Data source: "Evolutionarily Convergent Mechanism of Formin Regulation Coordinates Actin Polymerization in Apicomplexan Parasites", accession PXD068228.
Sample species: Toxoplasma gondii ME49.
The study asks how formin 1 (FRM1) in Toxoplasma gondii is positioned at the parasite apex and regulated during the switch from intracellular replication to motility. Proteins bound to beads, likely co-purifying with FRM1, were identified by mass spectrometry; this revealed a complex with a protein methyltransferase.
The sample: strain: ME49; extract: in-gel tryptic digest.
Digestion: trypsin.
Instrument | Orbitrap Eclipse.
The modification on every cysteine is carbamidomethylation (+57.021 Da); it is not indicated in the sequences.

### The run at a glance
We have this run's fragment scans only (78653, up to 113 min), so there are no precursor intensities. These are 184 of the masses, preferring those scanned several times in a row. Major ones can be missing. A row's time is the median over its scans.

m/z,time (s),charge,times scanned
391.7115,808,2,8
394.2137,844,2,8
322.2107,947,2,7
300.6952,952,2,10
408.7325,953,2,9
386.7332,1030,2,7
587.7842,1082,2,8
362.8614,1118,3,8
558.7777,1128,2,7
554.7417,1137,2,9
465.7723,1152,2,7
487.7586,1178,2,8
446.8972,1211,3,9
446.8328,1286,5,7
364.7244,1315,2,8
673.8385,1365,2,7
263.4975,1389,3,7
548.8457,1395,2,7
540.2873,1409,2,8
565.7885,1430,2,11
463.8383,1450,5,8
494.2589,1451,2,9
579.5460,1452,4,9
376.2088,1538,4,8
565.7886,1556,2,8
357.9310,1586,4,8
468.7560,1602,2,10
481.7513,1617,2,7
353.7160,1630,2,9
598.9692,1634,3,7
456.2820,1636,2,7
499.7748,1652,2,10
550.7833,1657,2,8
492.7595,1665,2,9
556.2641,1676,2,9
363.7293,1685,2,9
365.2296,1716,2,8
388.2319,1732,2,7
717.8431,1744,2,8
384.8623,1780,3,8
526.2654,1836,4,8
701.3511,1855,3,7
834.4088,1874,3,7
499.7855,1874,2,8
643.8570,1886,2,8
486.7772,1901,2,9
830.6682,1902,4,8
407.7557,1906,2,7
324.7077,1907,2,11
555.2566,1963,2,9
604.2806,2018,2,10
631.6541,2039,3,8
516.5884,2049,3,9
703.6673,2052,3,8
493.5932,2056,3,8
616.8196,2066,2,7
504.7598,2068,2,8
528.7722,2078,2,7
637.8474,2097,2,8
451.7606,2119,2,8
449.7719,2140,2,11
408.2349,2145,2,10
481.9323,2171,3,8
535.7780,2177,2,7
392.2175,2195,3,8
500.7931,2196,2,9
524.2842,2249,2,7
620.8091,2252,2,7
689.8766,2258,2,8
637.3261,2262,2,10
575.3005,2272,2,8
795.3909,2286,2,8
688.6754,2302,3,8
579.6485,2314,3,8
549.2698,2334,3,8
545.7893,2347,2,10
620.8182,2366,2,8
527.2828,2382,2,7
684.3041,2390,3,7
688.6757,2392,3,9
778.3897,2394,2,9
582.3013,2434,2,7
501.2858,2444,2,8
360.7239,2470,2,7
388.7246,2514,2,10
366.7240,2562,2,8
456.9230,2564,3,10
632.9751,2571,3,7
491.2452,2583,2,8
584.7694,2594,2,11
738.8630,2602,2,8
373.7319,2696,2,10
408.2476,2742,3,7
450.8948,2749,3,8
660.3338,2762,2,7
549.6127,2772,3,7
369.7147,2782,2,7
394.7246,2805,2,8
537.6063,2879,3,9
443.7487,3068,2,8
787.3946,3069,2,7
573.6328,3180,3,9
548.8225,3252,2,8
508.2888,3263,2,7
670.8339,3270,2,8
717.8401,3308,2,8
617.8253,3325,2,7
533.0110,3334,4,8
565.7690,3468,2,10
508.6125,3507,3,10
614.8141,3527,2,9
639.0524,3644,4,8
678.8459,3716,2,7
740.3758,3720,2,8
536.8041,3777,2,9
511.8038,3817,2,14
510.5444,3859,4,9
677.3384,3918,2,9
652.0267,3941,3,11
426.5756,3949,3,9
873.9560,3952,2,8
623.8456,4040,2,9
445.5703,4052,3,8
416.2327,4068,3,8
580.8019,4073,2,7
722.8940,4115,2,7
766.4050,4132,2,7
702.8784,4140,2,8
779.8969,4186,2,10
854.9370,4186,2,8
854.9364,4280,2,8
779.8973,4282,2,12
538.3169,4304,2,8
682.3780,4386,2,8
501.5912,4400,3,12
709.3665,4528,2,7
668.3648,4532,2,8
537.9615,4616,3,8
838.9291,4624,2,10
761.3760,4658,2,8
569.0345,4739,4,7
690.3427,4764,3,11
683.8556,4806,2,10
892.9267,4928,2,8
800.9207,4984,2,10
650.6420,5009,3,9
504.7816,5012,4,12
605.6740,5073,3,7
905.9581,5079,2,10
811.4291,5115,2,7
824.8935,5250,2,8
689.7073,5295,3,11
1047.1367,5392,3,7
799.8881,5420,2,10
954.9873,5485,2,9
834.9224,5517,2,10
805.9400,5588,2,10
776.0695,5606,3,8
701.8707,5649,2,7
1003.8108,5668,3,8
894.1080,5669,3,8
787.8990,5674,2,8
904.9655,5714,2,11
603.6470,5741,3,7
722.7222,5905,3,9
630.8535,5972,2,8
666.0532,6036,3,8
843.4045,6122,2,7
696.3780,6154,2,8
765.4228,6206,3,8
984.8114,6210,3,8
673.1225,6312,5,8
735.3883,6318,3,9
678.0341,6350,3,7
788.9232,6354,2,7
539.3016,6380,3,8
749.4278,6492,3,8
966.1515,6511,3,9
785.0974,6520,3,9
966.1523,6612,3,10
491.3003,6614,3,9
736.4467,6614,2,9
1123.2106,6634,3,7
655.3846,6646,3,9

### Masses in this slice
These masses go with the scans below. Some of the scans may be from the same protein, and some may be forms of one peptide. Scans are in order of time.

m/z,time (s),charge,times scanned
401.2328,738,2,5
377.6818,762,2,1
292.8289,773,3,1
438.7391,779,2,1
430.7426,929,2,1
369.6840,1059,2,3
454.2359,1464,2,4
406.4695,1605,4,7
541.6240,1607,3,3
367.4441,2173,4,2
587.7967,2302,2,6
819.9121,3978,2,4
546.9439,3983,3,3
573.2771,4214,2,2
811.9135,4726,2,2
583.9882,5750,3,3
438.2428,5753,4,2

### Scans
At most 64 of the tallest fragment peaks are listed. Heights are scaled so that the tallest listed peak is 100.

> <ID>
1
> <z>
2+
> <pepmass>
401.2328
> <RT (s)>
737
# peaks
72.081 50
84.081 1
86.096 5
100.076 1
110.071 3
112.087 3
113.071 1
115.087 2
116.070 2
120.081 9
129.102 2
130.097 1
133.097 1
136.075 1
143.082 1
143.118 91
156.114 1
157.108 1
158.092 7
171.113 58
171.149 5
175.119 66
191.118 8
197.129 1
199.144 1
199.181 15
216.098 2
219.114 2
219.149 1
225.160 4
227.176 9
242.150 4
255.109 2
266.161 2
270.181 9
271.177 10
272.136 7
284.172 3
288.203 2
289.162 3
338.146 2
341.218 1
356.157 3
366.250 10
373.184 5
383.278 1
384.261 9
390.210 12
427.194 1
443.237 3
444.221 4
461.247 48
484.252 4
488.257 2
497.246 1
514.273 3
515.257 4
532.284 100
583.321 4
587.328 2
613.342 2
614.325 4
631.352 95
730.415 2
Shortlist:
#1 AVVAATNR - very high, 99%
Source protein: Rhoptry neck protein RON5 (RON5, S8ERS3)
Peak assignments: {"532.284": "y5+", "631.352": "y6+", "143.118": "a2+", "175.119": "y1+", "171.113": "b2+", "72.081": "Imm-V", "461.247": "y4+", "390.210": "y3+", "270.181": "b3+", "158.092": "y1-NH3+", "272.136": "y2-NH3+", "373.184": "y3-NH3+", "171.149": "internal-VV-CO", "515.257": "y5-NH3+", "614.325": "y6-NH3+", "242.150": "internal-VAA", "444.221": "y4-NH3+", "514.273": "y5-H2O+", "289.162": "y2+", "112.087": "Imm-R-NH3", "443.237": "y4-H2O+", "115.087": "internal-AA-CO", "613.342": "y6-H2O+", "216.098": "internal-TN", "730.415": "y7+", "157.108": "y1-H2O+", "143.082": "internal-AA", "199.144": "internal-VV", "341.218": "b4+"}

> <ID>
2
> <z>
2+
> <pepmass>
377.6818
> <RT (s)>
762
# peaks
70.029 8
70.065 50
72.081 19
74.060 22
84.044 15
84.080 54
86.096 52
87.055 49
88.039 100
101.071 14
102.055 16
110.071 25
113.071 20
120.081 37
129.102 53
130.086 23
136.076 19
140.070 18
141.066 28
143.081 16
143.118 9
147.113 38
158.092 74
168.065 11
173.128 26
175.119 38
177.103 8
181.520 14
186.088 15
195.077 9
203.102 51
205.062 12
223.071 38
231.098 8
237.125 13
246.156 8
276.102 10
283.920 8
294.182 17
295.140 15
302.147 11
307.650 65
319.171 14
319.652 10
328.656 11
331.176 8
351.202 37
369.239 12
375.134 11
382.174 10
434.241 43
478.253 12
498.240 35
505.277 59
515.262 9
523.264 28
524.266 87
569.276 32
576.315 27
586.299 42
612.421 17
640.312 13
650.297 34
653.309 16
Shortlist:
#1 NAAM(+15.99)GFK - very high, 99%
Source protein: Rhoptry neck protein RON5 (RON5, S8ERS3)
Peak assignments: {"158.092": "a2+", "505.277": "y5-CH4SO+", "84.080": "Imm-K-NH3", "129.102": "y1-H2O+", "87.055": "a1+", "434.241": "y4-CH4SO+", "147.113": "y1+", "351.202": "y3+", "120.081": "Imm-F", "498.240": "y4+", "569.276": "y5+", "576.315": "y6-CH4SO+", "130.086": "y1-NH3+", "294.182": "y2+", "186.088": "b2+", "640.312": "y6+", "276.102": "internal-AM(+15.99)G"}

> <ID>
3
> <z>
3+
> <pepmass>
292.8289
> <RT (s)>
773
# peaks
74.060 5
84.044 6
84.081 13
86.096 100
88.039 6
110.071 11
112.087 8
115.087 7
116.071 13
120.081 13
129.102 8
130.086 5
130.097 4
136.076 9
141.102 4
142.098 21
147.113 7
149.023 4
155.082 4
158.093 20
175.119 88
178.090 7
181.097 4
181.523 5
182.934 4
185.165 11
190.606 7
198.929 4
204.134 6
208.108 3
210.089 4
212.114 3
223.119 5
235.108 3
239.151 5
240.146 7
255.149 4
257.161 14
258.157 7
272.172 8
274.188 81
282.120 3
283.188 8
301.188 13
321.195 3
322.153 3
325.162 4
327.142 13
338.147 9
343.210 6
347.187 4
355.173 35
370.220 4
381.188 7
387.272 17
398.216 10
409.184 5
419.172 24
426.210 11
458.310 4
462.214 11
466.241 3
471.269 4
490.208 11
Shortlist:
#1 M(+15.99)RDALVR - very high, 99%
Source protein: Rhoptry neck protein RON5 (RON5, S8ERS3)
Peak assignments: {"86.096": "Imm-L/I", "175.119": "y1+", "274.188": "y2+", "355.173": "b3-CH4SO+", "419.172": "b3+", "158.093": "y1-NH3+", "387.272": "y3+", "257.161": "y2-NH3+", "490.208": "b4+", "426.210": "b4-CH4SO+", "462.214": "a4+", "112.087": "Imm-R-NH3", "240.146": "b2-CH4SO+", "88.039": "Imm-D", "458.310": "y4+", "210.089": "b3++"}

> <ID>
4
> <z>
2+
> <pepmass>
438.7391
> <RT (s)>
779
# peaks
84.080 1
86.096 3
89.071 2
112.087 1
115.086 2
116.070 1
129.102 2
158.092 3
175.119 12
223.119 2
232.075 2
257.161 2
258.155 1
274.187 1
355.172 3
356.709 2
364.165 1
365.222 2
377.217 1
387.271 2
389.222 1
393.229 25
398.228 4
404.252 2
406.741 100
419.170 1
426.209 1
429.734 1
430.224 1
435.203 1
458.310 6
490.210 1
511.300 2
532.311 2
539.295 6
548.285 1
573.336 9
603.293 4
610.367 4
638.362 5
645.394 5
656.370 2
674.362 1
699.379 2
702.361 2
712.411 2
Same neutral mass as scan 3, at another charge and at about the same time. The peaks in common include scan 3's b3+, b4+, y1+, y2+, y3+ and y4+.
Shortlist:
#1 M(+15.99)RDALVR - very high, 99%
Source protein: Rhoptry neck protein RON5 (RON5, S8ERS3)
Peak assignments: {"406.741": "precursor-CH4SO++", "175.119": "y1+", "573.336": "y5+", "458.310": "y4+", "539.295": "b5-CH4SO+", "638.362": "b6-CH4SO+", "603.293": "b5+", "86.096": "Imm-L/I", "158.092": "y1-NH3+", "355.172": "b3-CH4SO+", "365.222": "y6++", "257.161": "y2-NH3+", "356.709": "y6-NH3++", "712.411": "y6-NH3+", "702.361": "b6+", "387.271": "y3+", "674.362": "a6+", "426.209": "b4-CH4SO+", "430.224": "precursor-NH3++", "274.187": "y2+", "490.210": "b4+", "112.087": "Imm-R-NH3", "429.734": "precursor-H2O++", "419.170": "b3+"}

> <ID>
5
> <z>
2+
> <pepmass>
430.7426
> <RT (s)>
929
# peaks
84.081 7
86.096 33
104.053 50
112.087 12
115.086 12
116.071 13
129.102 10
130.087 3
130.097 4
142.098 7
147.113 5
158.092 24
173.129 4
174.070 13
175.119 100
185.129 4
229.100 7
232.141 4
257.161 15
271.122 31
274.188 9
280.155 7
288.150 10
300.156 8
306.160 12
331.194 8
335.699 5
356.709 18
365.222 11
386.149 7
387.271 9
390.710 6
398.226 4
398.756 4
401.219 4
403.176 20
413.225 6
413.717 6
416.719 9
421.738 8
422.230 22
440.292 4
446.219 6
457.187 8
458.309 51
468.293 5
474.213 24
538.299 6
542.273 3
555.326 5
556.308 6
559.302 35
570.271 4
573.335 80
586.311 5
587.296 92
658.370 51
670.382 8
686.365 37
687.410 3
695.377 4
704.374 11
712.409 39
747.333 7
Relative to scan 4, this peptide measures about 15.99 Da lighter. Shared peaks include scan 4's y1+, y2+, y3+, y4+, y5+ and y6++. Moved by the same mass: that scan's b3+ to 403.176, b4+ to 474.213, b5+ to 587.296, b6+ to 686.365.
Shortlist:
#1 MRDALVR - very high, 99%
Source protein: Rhoptry neck protein RON5 (RON5, S8ERS3)
Peak assignments: {"175.119": "y1+", "587.296": "b5+", "573.335": "y5+", "658.370": "a6+", "458.309": "y4+", "104.053": "Imm-M", "712.409": "y6-NH3+", "686.365": "b6+", "559.302": "a5+", "86.096": "Imm-L/I", "271.122": "b2-NH3+", "474.213": "b4+", "158.092": "y1-NH3+", "422.230": "precursor-NH3++", "403.176": "b3+", "356.709": "y6-NH3++", "257.161": "y2-NH3+", "112.087": "Imm-R-NH3", "365.222": "y6++", "288.150": "b2+", "274.188": "y2+", "387.271": "y3+", "421.738": "precursor-H2O++", "300.156": "internal-DAL", "457.187": "b4-NH3+", "386.149": "b3-NH3+", "556.308": "y5-NH3+", "446.219": "a4+", "555.326": "y5-H2O+", "570.271": "b5-NH3+", "185.129": "internal-AL"}

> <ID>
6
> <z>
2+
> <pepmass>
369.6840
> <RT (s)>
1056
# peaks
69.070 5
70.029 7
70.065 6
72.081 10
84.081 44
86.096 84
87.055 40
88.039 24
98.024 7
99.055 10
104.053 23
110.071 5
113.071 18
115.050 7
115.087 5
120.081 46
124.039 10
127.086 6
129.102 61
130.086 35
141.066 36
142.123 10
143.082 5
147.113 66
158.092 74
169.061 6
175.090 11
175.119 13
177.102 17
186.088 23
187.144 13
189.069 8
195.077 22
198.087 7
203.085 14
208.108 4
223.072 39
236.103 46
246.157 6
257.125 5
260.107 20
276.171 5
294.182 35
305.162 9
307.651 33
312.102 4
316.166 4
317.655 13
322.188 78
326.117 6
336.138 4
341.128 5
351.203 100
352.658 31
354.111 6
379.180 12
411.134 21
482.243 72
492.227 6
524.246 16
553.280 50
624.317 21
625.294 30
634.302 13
Against scan 2, the neutral mass is about 16.00 Da lighter. Recurring here: scan 2's b2+, y1+, y2+ and y3+. Shifted by that mass: scan 2's y4+ to 482.243, y5+ to 553.280, y6+ to 624.317.
Shortlist:
#1 NAAMGFK - very high, 99%
Source protein: Rhoptry neck protein RON5 (RON5, S8ERS3)
Peak assignments: {"351.203": "y3+", "158.092": "a2+", "482.243": "y4+", "147.113": "y1+", "129.102": "y1-H2O+", "553.280": "y5+", "120.081": "Imm-F", "84.081": "Imm-K-NH3", "87.055": "a1+", "294.182": "y2+", "130.086": "y1-NH3+", "104.053": "Imm-M", "186.088": "b2+", "624.317": "y6+", "260.107": "internal-AMG", "203.085": "internal-AM", "175.090": "internal-AM-CO", "189.069": "internal-MG", "169.061": "b2-NH3+", "276.171": "y2-H2O+", "115.087": "internal-AA-CO", "257.125": "b3+", "143.082": "internal-AA", "336.138": "internal-MGF"}

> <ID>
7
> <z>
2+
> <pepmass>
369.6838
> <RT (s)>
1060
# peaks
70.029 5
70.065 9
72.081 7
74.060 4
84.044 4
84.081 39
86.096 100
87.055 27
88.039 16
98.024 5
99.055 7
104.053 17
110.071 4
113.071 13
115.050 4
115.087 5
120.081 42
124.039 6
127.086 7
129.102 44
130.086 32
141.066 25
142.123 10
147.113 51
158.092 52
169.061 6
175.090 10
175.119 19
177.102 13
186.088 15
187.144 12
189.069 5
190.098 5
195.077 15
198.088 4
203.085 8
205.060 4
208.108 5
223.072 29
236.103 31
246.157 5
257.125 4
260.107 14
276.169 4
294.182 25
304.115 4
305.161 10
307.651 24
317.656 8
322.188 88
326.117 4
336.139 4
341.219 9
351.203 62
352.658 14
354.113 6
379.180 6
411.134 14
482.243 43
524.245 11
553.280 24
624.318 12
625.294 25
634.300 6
The same precursor as scan 6 and at about the same time. The peaks in common include scan 6's b2+, b3+, y1+, y2+, y3+, y4+, y5+ and y6+.
Shortlist:
#1 NAAMGFK - very high, 99%
Source protein: Rhoptry neck protein RON5 (RON5, S8ERS3)
Peak assignments: {"351.203": "y3+", "158.092": "a2+", "147.113": "y1+", "129.102": "y1-H2O+", "482.243": "y4+", "120.081": "Imm-F", "84.081": "Imm-K-NH3", "130.086": "y1-NH3+", "87.055": "a1+", "294.182": "y2+", "553.280": "y5+", "104.053": "Imm-M", "186.088": "b2+", "260.107": "internal-AMG", "624.318": "y6+", "169.061": "b2-NH3+", "276.169": "y2-H2O+", "257.125": "b3+", "336.139": "internal-MGF"}

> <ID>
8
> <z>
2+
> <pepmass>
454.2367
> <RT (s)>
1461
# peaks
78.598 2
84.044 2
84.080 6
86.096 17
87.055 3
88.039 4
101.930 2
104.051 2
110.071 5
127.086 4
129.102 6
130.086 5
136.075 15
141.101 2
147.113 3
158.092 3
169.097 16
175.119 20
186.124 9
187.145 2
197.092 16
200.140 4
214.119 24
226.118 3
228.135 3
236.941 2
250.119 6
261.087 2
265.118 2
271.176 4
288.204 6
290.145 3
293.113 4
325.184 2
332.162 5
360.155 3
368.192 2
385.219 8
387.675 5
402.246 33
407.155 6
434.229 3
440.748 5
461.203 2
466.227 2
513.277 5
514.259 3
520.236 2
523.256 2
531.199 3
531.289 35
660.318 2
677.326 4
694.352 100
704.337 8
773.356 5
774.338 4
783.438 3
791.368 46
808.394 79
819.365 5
Shortlist:
#1 VNYENLR - very high, 99%
Source protein: Rhoptry neck protein RON5 (RON5, S8ERS3)
Peak assignments: {"694.352": "y5+", "808.394": "y6+", "791.368": "y6-NH3+", "531.289": "y4+", "402.246": "y3+", "214.119": "b2+", "175.119": "y1+", "86.096": "Imm-L/I", "197.092": "b2-NH3+", "136.075": "Imm-Y", "186.124": "a2+", "385.219": "y3-NH3+", "288.204": "y2+", "407.155": "internal-NYE", "513.277": "y4-H2O+", "200.140": "internal-NL-CO", "677.326": "y5-NH3+", "293.113": "internal-YE", "271.176": "y2-NH3+", "228.135": "internal-NL", "87.055": "Imm-N", "158.092": "y1-NH3+", "514.259": "y4-NH3+", "360.155": "b3-NH3+", "265.118": "internal-YE-CO", "84.044": "Imm-E-H2O"}

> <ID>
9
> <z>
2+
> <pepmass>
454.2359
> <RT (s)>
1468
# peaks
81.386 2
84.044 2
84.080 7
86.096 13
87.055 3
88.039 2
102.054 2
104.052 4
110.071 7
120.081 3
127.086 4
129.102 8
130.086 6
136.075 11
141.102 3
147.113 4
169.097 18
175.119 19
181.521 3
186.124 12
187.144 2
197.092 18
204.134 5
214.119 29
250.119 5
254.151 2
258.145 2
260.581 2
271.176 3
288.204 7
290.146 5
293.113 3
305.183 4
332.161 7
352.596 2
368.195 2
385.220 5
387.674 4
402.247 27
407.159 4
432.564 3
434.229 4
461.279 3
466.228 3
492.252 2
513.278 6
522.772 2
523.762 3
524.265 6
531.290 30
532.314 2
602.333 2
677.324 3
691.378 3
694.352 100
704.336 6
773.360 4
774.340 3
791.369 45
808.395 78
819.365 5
The same precursor as scan 8 and at about the same time. Recurring here: scan 8's b2+, y1+, y2+, y3+, y4+, y5+ and y6+.
Shortlist:
#1 VNYENLR - very high, 99%
Source protein: Rhoptry neck protein RON5 (RON5, S8ERS3)
Peak assignments: {"694.352": "y5+", "808.395": "y6+", "791.369": "y6-NH3+", "531.290": "y4+", "214.119": "b2+", "402.247": "y3+", "175.119": "y1+", "197.092": "b2-NH3+", "86.096": "Imm-L/I", "186.124": "a2+", "136.075": "Imm-Y", "288.204": "y2+", "513.278": "y4-H2O+", "385.220": "y3-NH3+", "407.159": "internal-NYE", "271.176": "y2-NH3+", "677.324": "y5-NH3+", "293.113": "internal-YE", "87.055": "Imm-N", "84.044": "Imm-E-H2O", "102.054": "Imm-E"}

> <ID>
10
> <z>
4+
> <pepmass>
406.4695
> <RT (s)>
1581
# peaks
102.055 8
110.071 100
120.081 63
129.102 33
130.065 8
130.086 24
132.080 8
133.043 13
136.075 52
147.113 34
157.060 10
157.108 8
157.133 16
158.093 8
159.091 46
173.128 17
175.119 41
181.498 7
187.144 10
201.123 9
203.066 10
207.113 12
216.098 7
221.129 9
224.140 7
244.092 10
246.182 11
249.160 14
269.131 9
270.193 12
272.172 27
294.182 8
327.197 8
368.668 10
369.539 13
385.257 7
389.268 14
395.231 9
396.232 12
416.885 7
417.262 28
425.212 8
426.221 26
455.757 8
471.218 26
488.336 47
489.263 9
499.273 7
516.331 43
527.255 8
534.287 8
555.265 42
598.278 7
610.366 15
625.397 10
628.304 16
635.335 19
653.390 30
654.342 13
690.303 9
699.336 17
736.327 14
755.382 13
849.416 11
Shortlist:
#1 RLFVHWASHNEVK - very high, 99%
Source protein: Rhoptry neck protein RON5 (RON5, S8ERS3)
Peak assignments: {"110.071": "Imm-H", "120.081": "Imm-F", "488.336": "a4+", "159.091": "Imm-W", "516.331": "b4+", "147.113": "y1+", "129.102": "y1-H2O+", "653.390": "b5+", "417.262": "b3+", "130.086": "y1-NH3+", "389.268": "a3+", "270.193": "b2+", "246.182": "y2+", "625.397": "a5+", "489.263": "y4+", "455.757": "b7++", "102.055": "Imm-E", "327.197": "b5++", "416.885": "b10+++", "499.273": "b8++"}

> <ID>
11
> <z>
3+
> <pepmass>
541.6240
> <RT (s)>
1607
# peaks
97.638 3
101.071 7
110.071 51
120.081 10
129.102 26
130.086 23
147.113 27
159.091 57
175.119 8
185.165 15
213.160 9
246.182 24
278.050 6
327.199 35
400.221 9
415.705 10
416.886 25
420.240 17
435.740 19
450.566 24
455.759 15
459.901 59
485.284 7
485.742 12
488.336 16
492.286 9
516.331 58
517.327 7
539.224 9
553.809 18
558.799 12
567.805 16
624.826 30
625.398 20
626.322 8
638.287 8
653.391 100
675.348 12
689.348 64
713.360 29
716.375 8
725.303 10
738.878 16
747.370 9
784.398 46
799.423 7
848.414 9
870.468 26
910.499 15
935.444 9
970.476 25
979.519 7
The same neutral mass as scan 10, at another charge and at about the same time. The peaks in common include scan 10's b4+, b5+, b5++, b7++, y1+ and y2+.
Shortlist:
#1 RLFVHWASHNEVK - very high, 99%
Source protein: Rhoptry neck protein RON5 (RON5, S8ERS3)
Peak assignments: {"653.391": "b5+", "689.348": "b11++", "516.331": "b4+", "159.091": "Imm-W", "110.071": "Imm-H", "784.398": "y7+", "327.199": "b5++", "624.826": "b10++", "713.360": "y6+", "147.113": "y1+", "129.102": "y1-H2O+", "970.476": "y8+", "246.182": "y2+", "130.086": "y1-NH3+", "625.398": "a5+", "420.240": "b6++", "488.336": "a4+", "567.805": "b9++", "738.878": "b12++", "455.759": "b7++", "910.499": "b7+", "485.742": "y8++", "558.799": "b9-H2O++", "120.081": "Imm-F", "626.322": "y5+", "979.519": "b8-H2O+"}

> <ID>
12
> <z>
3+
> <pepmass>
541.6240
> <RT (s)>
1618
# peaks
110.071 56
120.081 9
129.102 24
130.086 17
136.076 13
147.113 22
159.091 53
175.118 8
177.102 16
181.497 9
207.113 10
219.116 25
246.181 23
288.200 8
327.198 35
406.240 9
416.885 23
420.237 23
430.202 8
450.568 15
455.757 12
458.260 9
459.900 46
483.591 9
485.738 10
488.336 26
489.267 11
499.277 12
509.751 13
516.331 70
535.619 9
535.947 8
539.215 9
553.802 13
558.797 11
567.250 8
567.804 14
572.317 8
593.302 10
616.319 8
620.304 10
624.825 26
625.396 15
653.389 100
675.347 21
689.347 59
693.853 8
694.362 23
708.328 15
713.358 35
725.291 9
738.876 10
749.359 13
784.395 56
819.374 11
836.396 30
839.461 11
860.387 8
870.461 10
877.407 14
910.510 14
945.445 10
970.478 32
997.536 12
Same precursor as scan 11 and at about the same time. The peaks in common include scan 11's b11++, b12++, y1+, y2+, y6+, y7+, y8+ and y8++.
Shortlist:
#1 RLFVHWASHNEVK - very high, 99%
Source protein: Rhoptry neck protein RON5 (RON5, S8ERS3)
Peak assignments: {"653.389": "b5+", "516.331": "b4+", "689.347": "b11++", "784.395": "y7+", "110.071": "Imm-H", "159.091": "Imm-W", "327.198": "b5++", "713.358": "y6+", "970.478": "y8+", "488.336": "a4+", "624.825": "b10++", "129.102": "y1-H2O+", "420.237": "b6++", "246.181": "y2+", "147.113": "y1+", "130.086": "y1-NH3+", "625.396": "a5+", "567.804": "b9++", "910.510": "b7+", "997.536": "b8+", "455.757": "b7++", "499.277": "b8++", "558.797": "b9-H2O++", "489.267": "y4+", "839.461": "b6+", "485.738": "y8++", "738.876": "b12++", "535.619": "precursor-H2O+++", "120.081": "Imm-F", "535.947": "precursor-NH3+++"}

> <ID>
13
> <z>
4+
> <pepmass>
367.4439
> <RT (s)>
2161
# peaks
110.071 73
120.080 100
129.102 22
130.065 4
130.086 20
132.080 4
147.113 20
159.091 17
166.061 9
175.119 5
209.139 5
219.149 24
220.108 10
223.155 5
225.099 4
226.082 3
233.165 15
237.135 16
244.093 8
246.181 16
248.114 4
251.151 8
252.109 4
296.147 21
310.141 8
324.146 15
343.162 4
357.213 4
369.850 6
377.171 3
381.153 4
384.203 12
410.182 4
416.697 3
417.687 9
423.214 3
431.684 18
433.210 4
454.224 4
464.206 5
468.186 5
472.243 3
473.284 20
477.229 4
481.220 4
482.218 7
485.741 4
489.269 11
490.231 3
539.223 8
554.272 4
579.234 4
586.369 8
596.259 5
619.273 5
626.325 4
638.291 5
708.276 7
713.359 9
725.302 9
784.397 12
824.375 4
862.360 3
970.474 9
Relative to scan 10, this peptide measures about 156.10 Da lighter. Recurring here: that scan's y1+, y2+ and y4+.
Shortlist:
#1 LFVHWASHNEVK - very high, 99%
Source protein: Rhoptry neck protein RON5 (RON5, S8ERS3)
Peak assignments: {"120.080": "Imm-F", "110.071": "Imm-H", "129.102": "y1-H2O+", "147.113": "y1+", "130.086": "y1-NH3+", "159.091": "Imm-W", "237.135": "internal-VH", "246.181": "y2+", "233.165": "a2+", "324.146": "internal-HW", "384.203": "internal-FVH", "784.397": "y7+", "489.269": "y4+", "713.359": "y6+", "970.474": "y8+", "244.093": "internal-NE", "482.218": "internal-HWAS", "369.850": "y9+++", "209.139": "internal-VH-CO", "468.186": "internal-SHNE", "410.182": "internal-ASHN", "554.272": "y9++", "343.162": "internal-NEV", "381.153": "internal-HNE", "477.229": "y8-NH3++", "357.213": "y3-H2O+", "626.325": "y5+", "252.109": "internal-HN", "225.099": "internal-SH", "485.741": "y8++", "423.214": "internal-VHW", "472.243": "y4-NH3+", "226.082": "internal-NE-H2O"}

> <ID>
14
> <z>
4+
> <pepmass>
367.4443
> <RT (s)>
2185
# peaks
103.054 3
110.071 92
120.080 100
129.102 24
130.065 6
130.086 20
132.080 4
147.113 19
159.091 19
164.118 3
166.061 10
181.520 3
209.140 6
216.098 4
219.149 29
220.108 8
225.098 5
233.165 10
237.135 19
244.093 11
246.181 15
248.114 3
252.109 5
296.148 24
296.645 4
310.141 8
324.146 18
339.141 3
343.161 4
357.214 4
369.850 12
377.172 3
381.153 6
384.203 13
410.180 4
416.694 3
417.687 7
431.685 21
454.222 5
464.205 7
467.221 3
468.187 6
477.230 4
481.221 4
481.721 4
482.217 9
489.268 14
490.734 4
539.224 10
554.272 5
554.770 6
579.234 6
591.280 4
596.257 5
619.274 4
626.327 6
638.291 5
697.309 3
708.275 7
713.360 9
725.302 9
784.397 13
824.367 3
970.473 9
Same precursor as scan 13 and at about the same time. Shared peaks include scan 13's y2+, y4+, y5+, y6+, y7+, y8+, y9++ and y9+++.
Shortlist:
#1 LFVHWASHNEVK - very high, 99%
Source protein: Rhoptry neck protein RON5 (RON5, S8ERS3)
Peak assignments: {"120.080": "Imm-F", "110.071": "Imm-H", "129.102": "y1-H2O+", "130.086": "y1-NH3+", "147.113": "y1+", "159.091": "Imm-W", "237.135": "internal-VH", "324.146": "internal-HW", "246.181": "y2+", "489.268": "y4+", "384.203": "internal-FVH", "784.397": "y7+", "369.850": "y9+++", "244.093": "internal-NE", "233.165": "a2+", "482.217": "internal-HWAS", "713.360": "y6+", "970.473": "y8+", "468.187": "internal-SHNE", "626.327": "y5+", "209.140": "internal-VH-CO", "554.770": "y9++ isotope", "381.153": "internal-HNE", "225.098": "internal-SH", "554.272": "y9++", "252.109": "internal-HN", "477.230": "y8-NH3++", "216.098": "internal-NE-CO", "410.180": "internal-ASHN", "343.161": "internal-NEV", "357.214": "y3-H2O+", "339.141": "internal-SHN"}

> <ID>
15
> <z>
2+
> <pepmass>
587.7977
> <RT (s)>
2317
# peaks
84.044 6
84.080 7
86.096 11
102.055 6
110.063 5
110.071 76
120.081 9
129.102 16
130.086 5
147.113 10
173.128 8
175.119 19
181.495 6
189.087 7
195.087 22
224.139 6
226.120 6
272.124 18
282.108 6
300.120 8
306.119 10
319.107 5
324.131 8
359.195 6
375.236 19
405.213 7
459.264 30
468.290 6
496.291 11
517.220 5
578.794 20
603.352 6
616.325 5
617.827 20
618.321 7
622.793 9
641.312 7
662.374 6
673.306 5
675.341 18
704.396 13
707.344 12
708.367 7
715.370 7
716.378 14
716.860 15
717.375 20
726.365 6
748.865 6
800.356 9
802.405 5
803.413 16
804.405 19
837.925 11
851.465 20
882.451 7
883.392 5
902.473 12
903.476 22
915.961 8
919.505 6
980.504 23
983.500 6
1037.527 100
Shortlist:
#1 HGEFTLDTVR - very high, 99%
Source protein: Rhoptry neck protein RON5 (RON5, S8ERS3)
Peak assignments: {"1037.527": "y9+", "110.071": "Imm-H", "980.504": "y8+", "195.087": "b2+", "851.465": "y7+", "578.794": "precursor-H2O++", "375.236": "y3+", "175.119": "y1+", "704.396": "y6+", "86.096": "Imm-L/I", "306.119": "b3-H2O+", "120.081": "Imm-F", "800.356": "b7+", "324.131": "b3+", "84.044": "Imm-E-H2O", "102.055": "Imm-E", "603.352": "y5+", "883.392": "b8-H2O+"}
Apparently also in the isolation window: DGVVSPGTGLDR (2+), giving b3+ 272.124, y6+ 618.321, y7+ 715.370, y8+ 802.405

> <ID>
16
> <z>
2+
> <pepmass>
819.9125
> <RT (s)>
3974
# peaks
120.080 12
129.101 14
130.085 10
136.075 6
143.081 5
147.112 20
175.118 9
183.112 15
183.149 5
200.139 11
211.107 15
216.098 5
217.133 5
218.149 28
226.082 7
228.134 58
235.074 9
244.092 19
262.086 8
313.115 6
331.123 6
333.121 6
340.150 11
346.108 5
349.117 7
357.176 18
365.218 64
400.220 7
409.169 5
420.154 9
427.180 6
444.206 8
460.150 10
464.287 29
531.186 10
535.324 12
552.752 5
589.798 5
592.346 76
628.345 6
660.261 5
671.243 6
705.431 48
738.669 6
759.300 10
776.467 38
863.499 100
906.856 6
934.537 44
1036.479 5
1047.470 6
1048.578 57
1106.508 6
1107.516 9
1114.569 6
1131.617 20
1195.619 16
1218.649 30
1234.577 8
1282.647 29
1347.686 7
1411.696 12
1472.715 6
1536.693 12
Shortlist:
#1 LNESM(+15.99)NASAIGAVFAK - very high, 99%
Source protein: Rhoptry neck protein RON5 (RON5, S8ERS3)
Peak assignments: {"863.499": "y9+", "592.346": "y6+", "365.218": "y3+", "228.134": "b2+", "1048.578": "y11+", "705.431": "y7+", "934.537": "y10+", "776.467": "y8+", "1218.649": "y13-CH4SO+", "1282.647": "y13+", "464.287": "y4+", "218.149": "y2+", "1131.617": "y12-CH4SO+", "147.112": "y1+", "244.092": "internal-NE", "357.176": "b3+", "1195.619": "y12+", "211.107": "b2-NH3+", "129.101": "y1-H2O+", "1411.696": "y14+", "535.324": "y5+", "120.080": "Imm-F", "340.150": "b3-NH3+", "200.139": "a2+", "130.085": "y1-NH3+", "759.300": "b7-NH3+", "420.154": "internal-SM(+15.99)NA", "235.074": "internal-SM(+15.99)", "262.086": "internal-M(+15.99)N", "444.206": "b4+", "349.117": "internal-SM(+15.99)N", "1347.686": "y14-CH4SO+", "226.082": "internal-NE-H2O", "313.115": "internal-NES-H2O", "427.180": "b4-NH3+", "1047.470": "b10+", "331.123": "internal-NES", "333.121": "internal-M(+15.99)NA", "589.798": "y12-NH3++", "216.098": "internal-NE-CO"}

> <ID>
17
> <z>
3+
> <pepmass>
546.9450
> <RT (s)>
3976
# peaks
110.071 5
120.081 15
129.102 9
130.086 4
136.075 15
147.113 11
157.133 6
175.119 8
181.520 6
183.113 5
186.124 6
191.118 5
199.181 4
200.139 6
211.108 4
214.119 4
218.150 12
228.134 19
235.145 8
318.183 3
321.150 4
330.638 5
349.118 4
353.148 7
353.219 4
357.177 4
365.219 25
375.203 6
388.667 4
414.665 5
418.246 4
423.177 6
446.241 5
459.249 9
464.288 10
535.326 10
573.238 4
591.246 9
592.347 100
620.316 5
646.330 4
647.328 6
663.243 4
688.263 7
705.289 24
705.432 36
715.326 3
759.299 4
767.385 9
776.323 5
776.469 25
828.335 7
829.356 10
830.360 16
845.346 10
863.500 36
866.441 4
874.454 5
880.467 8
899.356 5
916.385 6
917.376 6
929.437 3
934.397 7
Same neutral mass as scan 16, at another charge and at about the same time. The peaks in common include scan 16's y2+, y3+, y4+, y5+, y6+, y7+, y8+ and y9+.
Shortlist:
#1 LNESM(+15.99)NASAIGAVFAK - very high, 99%
Source protein: Rhoptry neck protein RON5 (RON5, S8ERS3)
Peak assignments: {"592.347": "y6+", "863.500": "y9+", "705.432": "y7+", "776.469": "y8+", "365.219": "y3+", "705.289": "b6+", "228.134": "b2+", "120.081": "Imm-F", "218.150": "y2+", "147.113": "y1+", "464.288": "y4+", "535.326": "y5+", "845.346": "b8-H2O+", "129.102": "y1-H2O+", "591.246": "b5+", "688.263": "b6-NH3+", "934.397": "b9+", "917.376": "b9-NH3+", "916.385": "b9-H2O+", "200.139": "a2+", "375.203": "internal-GAVF", "183.113": "y3++", "776.323": "b7+", "353.219": "y7++", "357.177": "b3+", "211.108": "b2-NH3+", "759.299": "b7-NH3+", "130.086": "y1-NH3+", "573.238": "b5-H2O+", "349.118": "internal-SM(+15.99)N", "318.183": "internal-AVF"}

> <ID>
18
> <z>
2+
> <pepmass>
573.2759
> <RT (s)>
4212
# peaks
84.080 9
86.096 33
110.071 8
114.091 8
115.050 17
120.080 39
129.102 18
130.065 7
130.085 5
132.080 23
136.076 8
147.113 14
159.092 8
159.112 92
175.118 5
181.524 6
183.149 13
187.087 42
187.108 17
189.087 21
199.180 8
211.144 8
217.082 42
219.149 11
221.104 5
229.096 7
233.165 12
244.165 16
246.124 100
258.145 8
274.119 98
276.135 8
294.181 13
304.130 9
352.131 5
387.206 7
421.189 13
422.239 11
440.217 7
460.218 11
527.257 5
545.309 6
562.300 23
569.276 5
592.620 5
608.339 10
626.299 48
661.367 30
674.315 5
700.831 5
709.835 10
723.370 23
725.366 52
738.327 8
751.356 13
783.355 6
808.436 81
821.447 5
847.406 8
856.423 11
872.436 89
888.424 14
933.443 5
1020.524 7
Shortlist:
#1 SWFVGM(+15.99)FQK - very high, 99%
Source protein: Rhoptry neck protein RON5 (RON5, S8ERS3)
Peak assignments: {"246.124": "a2+", "274.119": "b2+", "872.436": "y7+", "808.436": "y7-CH4SO+", "725.366": "y6+", "626.299": "y5+", "120.080": "Imm-F", "661.367": "y6-CH4SO+", "562.300": "y5-CH4SO+", "129.102": "y1-H2O+", "147.113": "y1+", "421.189": "b3+", "422.239": "y3+", "84.080": "Imm-K-NH3", "159.092": "Imm-W", "258.145": "y2-NH3+", "130.085": "y1-NH3+", "352.131": "internal-GM(+15.99)F", "569.276": "y4+"}

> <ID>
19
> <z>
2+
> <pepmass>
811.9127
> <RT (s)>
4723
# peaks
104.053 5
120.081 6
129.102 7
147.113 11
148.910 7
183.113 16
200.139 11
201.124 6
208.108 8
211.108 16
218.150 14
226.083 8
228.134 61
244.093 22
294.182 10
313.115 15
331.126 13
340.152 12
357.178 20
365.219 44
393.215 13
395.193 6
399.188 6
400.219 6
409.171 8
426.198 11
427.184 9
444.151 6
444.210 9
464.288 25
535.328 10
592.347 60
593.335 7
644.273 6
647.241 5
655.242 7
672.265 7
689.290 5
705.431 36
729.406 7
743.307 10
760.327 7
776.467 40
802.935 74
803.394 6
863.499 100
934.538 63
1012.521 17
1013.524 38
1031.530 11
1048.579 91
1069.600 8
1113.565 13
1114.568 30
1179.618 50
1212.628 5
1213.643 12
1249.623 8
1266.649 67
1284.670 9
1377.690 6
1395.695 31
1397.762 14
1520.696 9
Relative to scan 16, this peptide measures about 16.00 Da lighter. Shared peaks include that scan's y4+, y5+, y6+, y7+, y8+, y9+, y10+ and y11+. Shifted by that mass: that scan's y12+ to 1179.618, y13+ to 1266.649, y14+ to 1395.695.
Shortlist:
#1 LNESMNASAIGAVFAK - very high, 99%
Source protein: Rhoptry neck protein RON5 (RON5, S8ERS3)
Peak assignments: {"863.499": "y9+", "1048.579": "y11+", "1266.649": "y13+", "934.538": "y10+", "228.134": "b2+", "592.347": "y6+", "1179.618": "y12+", "365.219": "y3+", "776.467": "y8+", "705.431": "y7+", "1395.695": "y14+", "464.288": "y4+", "244.093": "internal-NE", "357.178": "b3+", "211.108": "b2-NH3+", "313.115": "internal-NES-H2O", "218.150": "y2+", "331.126": "internal-NES", "340.152": "b3-NH3+", "426.198": "b4-H2O+", "200.139": "a2+", "147.113": "y1+", "535.328": "y5+", "743.307": "b7-NH3+", "427.184": "b4-NH3+", "444.210": "b4+", "1249.623": "y13-NH3+", "226.083": "internal-NE-H2O", "672.265": "b6-NH3+", "760.327": "b7+", "129.102": "y1-H2O+", "803.394": "precursor-NH3++", "120.081": "Imm-F", "1377.690": "y14-H2O+", "201.124": "y2-NH3+", "689.290": "b6+", "104.053": "Imm-M"}

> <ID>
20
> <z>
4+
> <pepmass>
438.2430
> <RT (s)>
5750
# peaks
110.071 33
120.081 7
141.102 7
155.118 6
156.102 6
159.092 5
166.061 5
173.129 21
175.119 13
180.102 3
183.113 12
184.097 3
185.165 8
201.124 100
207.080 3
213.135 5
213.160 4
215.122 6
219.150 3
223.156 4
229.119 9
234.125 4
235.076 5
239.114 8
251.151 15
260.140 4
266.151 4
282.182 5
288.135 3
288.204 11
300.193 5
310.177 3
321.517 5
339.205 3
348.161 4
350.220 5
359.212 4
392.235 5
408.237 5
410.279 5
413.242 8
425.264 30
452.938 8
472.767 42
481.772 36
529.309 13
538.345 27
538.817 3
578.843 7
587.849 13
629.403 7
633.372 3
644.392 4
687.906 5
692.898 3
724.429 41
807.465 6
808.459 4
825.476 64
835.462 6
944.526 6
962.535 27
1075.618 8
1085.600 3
Shortlist:
#1 DLM(+15.99)SLVIHTWIHIR - very high, 99%
Source protein: Rhoptry neck protein RON5 (RON5, S8ERS3)
Peak assignments: {"201.124": "a2+", "825.476": "y6+", "472.767": "y7-H2O++", "724.429": "y5+", "481.772": "y7++", "110.071": "Imm-H", "425.264": "y3+", "962.535": "y7+", "538.345": "y4+", "251.151": "internal-IH", "175.119": "y1+", "587.849": "y9++", "529.309": "y8-H2O++", "288.204": "y2+", "229.119": "b2+", "1075.618": "y8+", "185.165": "internal-LV-CO", "239.114": "internal-HT", "413.242": "y6++", "578.843": "y9-H2O++", "944.526": "y7-H2O+", "807.465": "y6-H2O+", "350.220": "internal-VIH", "213.135": "y3++", "321.517": "y7+++", "408.237": "y3-NH3+", "282.182": "internal-SLV-H2O", "300.193": "internal-SLV", "235.076": "internal-M(+15.99)S", "159.092": "Imm-W", "687.906": "y11++", "392.235": "y9+++", "644.392": "y10++", "348.161": "a3+", "359.212": "y8+++", "223.156": "internal-IH-CO", "260.140": "internal-TW-CO", "213.160": "internal-LV", "207.080": "internal-M(+15.99)S-CO", "288.135": "internal-TW"}

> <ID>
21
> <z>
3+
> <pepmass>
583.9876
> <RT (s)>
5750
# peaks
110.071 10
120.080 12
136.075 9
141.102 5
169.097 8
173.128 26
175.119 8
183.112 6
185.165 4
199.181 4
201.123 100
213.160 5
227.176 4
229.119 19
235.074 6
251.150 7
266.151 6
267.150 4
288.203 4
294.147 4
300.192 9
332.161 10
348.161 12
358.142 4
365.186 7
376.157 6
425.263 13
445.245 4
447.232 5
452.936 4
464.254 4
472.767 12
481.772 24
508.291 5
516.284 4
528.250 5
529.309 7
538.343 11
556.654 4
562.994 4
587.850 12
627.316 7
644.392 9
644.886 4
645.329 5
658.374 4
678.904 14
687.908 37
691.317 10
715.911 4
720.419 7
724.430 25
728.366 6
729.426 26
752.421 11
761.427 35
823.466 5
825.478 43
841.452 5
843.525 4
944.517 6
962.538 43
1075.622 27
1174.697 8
Same neutral mass as scan 20, in a different charge state and at about the same time. Recurring here: that scan's y5+, y6+, y7+, y7++, y8+, y9++, y10++ and y11++.
Shortlist:
#1 DLM(+15.99)SLVIHTWIHIR - very high, 99%
Source protein: Rhoptry neck protein RON5 (RON5, S8ERS3)
Peak assignments: {"201.123": "a2+", "962.538": "y7+", "825.478": "y6+", "687.908": "y11++", "761.427": "y12++", "1075.622": "y8+", "729.426": "y12-CH4SO++", "724.430": "y5+", "481.772": "y7++", "229.119": "b2+", "678.904": "y11-H2O++", "425.263": "y3+", "472.767": "y7-H2O++", "587.850": "y9++", "348.161": "a3+", "752.421": "y12-H2O++", "110.071": "Imm-H", "300.192": "internal-SLV", "644.392": "y10++", "175.119": "y1+", "1174.697": "y9+", "251.150": "internal-IH", "529.309": "y8-H2O++", "376.157": "b3+", "235.074": "internal-M(+15.99)S", "447.232": "internal-M(+15.99)SLV", "213.160": "internal-LV", "288.203": "y2+", "185.165": "internal-LV-CO", "358.142": "b3-H2O+"}

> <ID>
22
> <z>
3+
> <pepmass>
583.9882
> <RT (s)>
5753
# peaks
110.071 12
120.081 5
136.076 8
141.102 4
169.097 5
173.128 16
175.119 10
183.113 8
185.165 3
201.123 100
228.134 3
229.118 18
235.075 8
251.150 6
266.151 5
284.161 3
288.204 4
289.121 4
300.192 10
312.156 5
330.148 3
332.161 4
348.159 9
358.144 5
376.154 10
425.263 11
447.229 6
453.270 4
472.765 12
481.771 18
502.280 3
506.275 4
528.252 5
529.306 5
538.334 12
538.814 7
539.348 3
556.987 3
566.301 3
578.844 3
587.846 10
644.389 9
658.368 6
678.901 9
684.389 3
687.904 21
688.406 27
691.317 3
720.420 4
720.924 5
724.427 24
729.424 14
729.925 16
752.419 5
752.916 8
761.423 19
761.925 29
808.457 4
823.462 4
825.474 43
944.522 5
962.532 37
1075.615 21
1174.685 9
Same neutral mass as scan 20, at another charge and at about the same time. Shared peaks include that scan's y5+, y6+, y7+, y7++, y8+, y9++, y10++ and y11++.
Shortlist:
#1 DLM(+15.99)SLVIHTWIHIR - very high, 99%
Source protein: Rhoptry neck protein RON5 (RON5, S8ERS3)
Peak assignments: {"201.123": "a2+", "825.474": "y6+", "962.532": "y7+", "761.925": "y12++ isotope", "688.406": "y11++ isotope", "724.427": "y5+", "687.904": "y11++", "1075.615": "y8+", "761.423": "y12++", "481.771": "y7++", "229.118": "b2+", "729.925": "y12-CH4SO++ isotope", "729.424": "y12-CH4SO++", "110.071": "Imm-H", "472.765": "y7-H2O++", "425.263": "y3+", "587.846": "y9++", "300.192": "internal-SLV", "175.119": "y1+", "376.154": "b3+", "678.901": "y11-H2O++", "348.159": "a3+", "1174.685": "y9+", "644.389": "y10++", "752.916": "y12-NH3++", "235.075": "internal-M(+15.99)S", "447.229": "internal-M(+15.99)SLV", "251.150": "internal-IH", "944.522": "y7-H2O+", "312.156": "b3-CH4SO+", "529.306": "y8-H2O++", "752.419": "y12-H2O++", "358.144": "b3-H2O+", "288.204": "y2+", "578.844": "y9-H2O++"}

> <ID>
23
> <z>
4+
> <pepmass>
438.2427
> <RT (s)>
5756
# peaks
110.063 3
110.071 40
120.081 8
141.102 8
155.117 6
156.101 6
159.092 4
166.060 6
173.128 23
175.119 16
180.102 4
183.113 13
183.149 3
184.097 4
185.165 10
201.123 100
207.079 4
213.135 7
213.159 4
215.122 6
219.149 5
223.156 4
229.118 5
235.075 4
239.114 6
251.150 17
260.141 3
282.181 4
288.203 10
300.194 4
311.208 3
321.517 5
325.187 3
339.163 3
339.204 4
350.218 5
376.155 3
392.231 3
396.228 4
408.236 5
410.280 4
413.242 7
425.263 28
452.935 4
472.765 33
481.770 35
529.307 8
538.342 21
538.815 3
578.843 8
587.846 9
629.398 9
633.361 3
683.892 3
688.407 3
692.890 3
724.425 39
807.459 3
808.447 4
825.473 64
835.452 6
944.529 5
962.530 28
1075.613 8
Same neutral mass as scan 21, in a different charge state and at about the same time. Shared peaks include scan 21's y2+, y3+, y5+, y6+, y7+, y7++, y8+ and y9++.
Shortlist:
#1 DLM(+15.99)SLVIHTWIHIR - very high, 99%
Source protein: Rhoptry neck protein RON5 (RON5, S8ERS3)
Peak assignments: {"201.123": "a2+", "825.473": "y6+", "110.071": "Imm-H", "724.425": "y5+", "481.770": "y7++", "472.765": "y7-H2O++", "425.263": "y3+", "962.530": "y7+", "538.342": "y4+", "251.150": "internal-IH", "175.119": "y1+", "288.203": "y2+", "185.165": "internal-LV-CO", "587.846": "y9++", "1075.613": "y8+", "529.307": "y8-H2O++", "578.843": "y9-H2O++", "213.135": "y3++", "413.242": "y6++", "239.114": "internal-HT", "408.236": "y3-NH3+", "944.529": "y7-H2O+", "350.218": "internal-VIH", "321.517": "y7+++", "229.118": "b2+", "808.447": "y6-NH3+", "159.092": "Imm-W", "213.159": "internal-LV", "207.079": "internal-M(+15.99)S-CO", "223.156": "internal-IH-CO", "235.075": "internal-M(+15.99)S", "300.194": "internal-SLV", "282.181": "internal-SLV-H2O", "807.459": "y6-H2O+", "392.231": "y9+++", "376.155": "b3+"}

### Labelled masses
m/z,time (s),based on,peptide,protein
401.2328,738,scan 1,AVVAATNR,RON5
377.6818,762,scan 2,NAAM(+15.99)GFK,RON5
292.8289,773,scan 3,M(+15.99)RDALVR,RON5
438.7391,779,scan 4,M(+15.99)RDALVR,RON5
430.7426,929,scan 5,MRDALVR,RON5
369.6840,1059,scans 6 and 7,NAAMGFK,RON5
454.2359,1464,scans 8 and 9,VNYENLR,RON5
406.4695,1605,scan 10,RLFVHWASHNEVK,RON5
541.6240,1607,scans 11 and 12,RLFVHWASHNEVK,RON5
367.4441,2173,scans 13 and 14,LFVHWASHNEVK,RON5
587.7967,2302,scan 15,HGEFTLDTVR,RON5
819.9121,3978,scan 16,LNESM(+15.99)NASAIGAVFAK,RON5
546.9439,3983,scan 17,LNESM(+15.99)NASAIGAVFAK,RON5
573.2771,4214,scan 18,SWFVGM(+15.99)FQK,RON5
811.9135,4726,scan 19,LNESMNASAIGAVFAK,RON5
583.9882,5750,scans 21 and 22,DLM(+15.99)SLVIHTWIHIR,RON5
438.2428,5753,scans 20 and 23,DLM(+15.99)SLVIHTWIHIR,RON5

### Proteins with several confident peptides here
- Scans 1, 2, 3, 4, 5, 6, 7, 8, 9, 10, 11, 12, 13, 14, 15, 16, 17, 18, 19, 20, 21, 22 and 23: 10 peptides of Rhoptry neck protein RON5 (RON5, S8ERS3). These scans cover residues 863-875, 885-908, 921-934, 938-944, 949-964, 1019-1027 and 1039-1046 of its 1702 residues.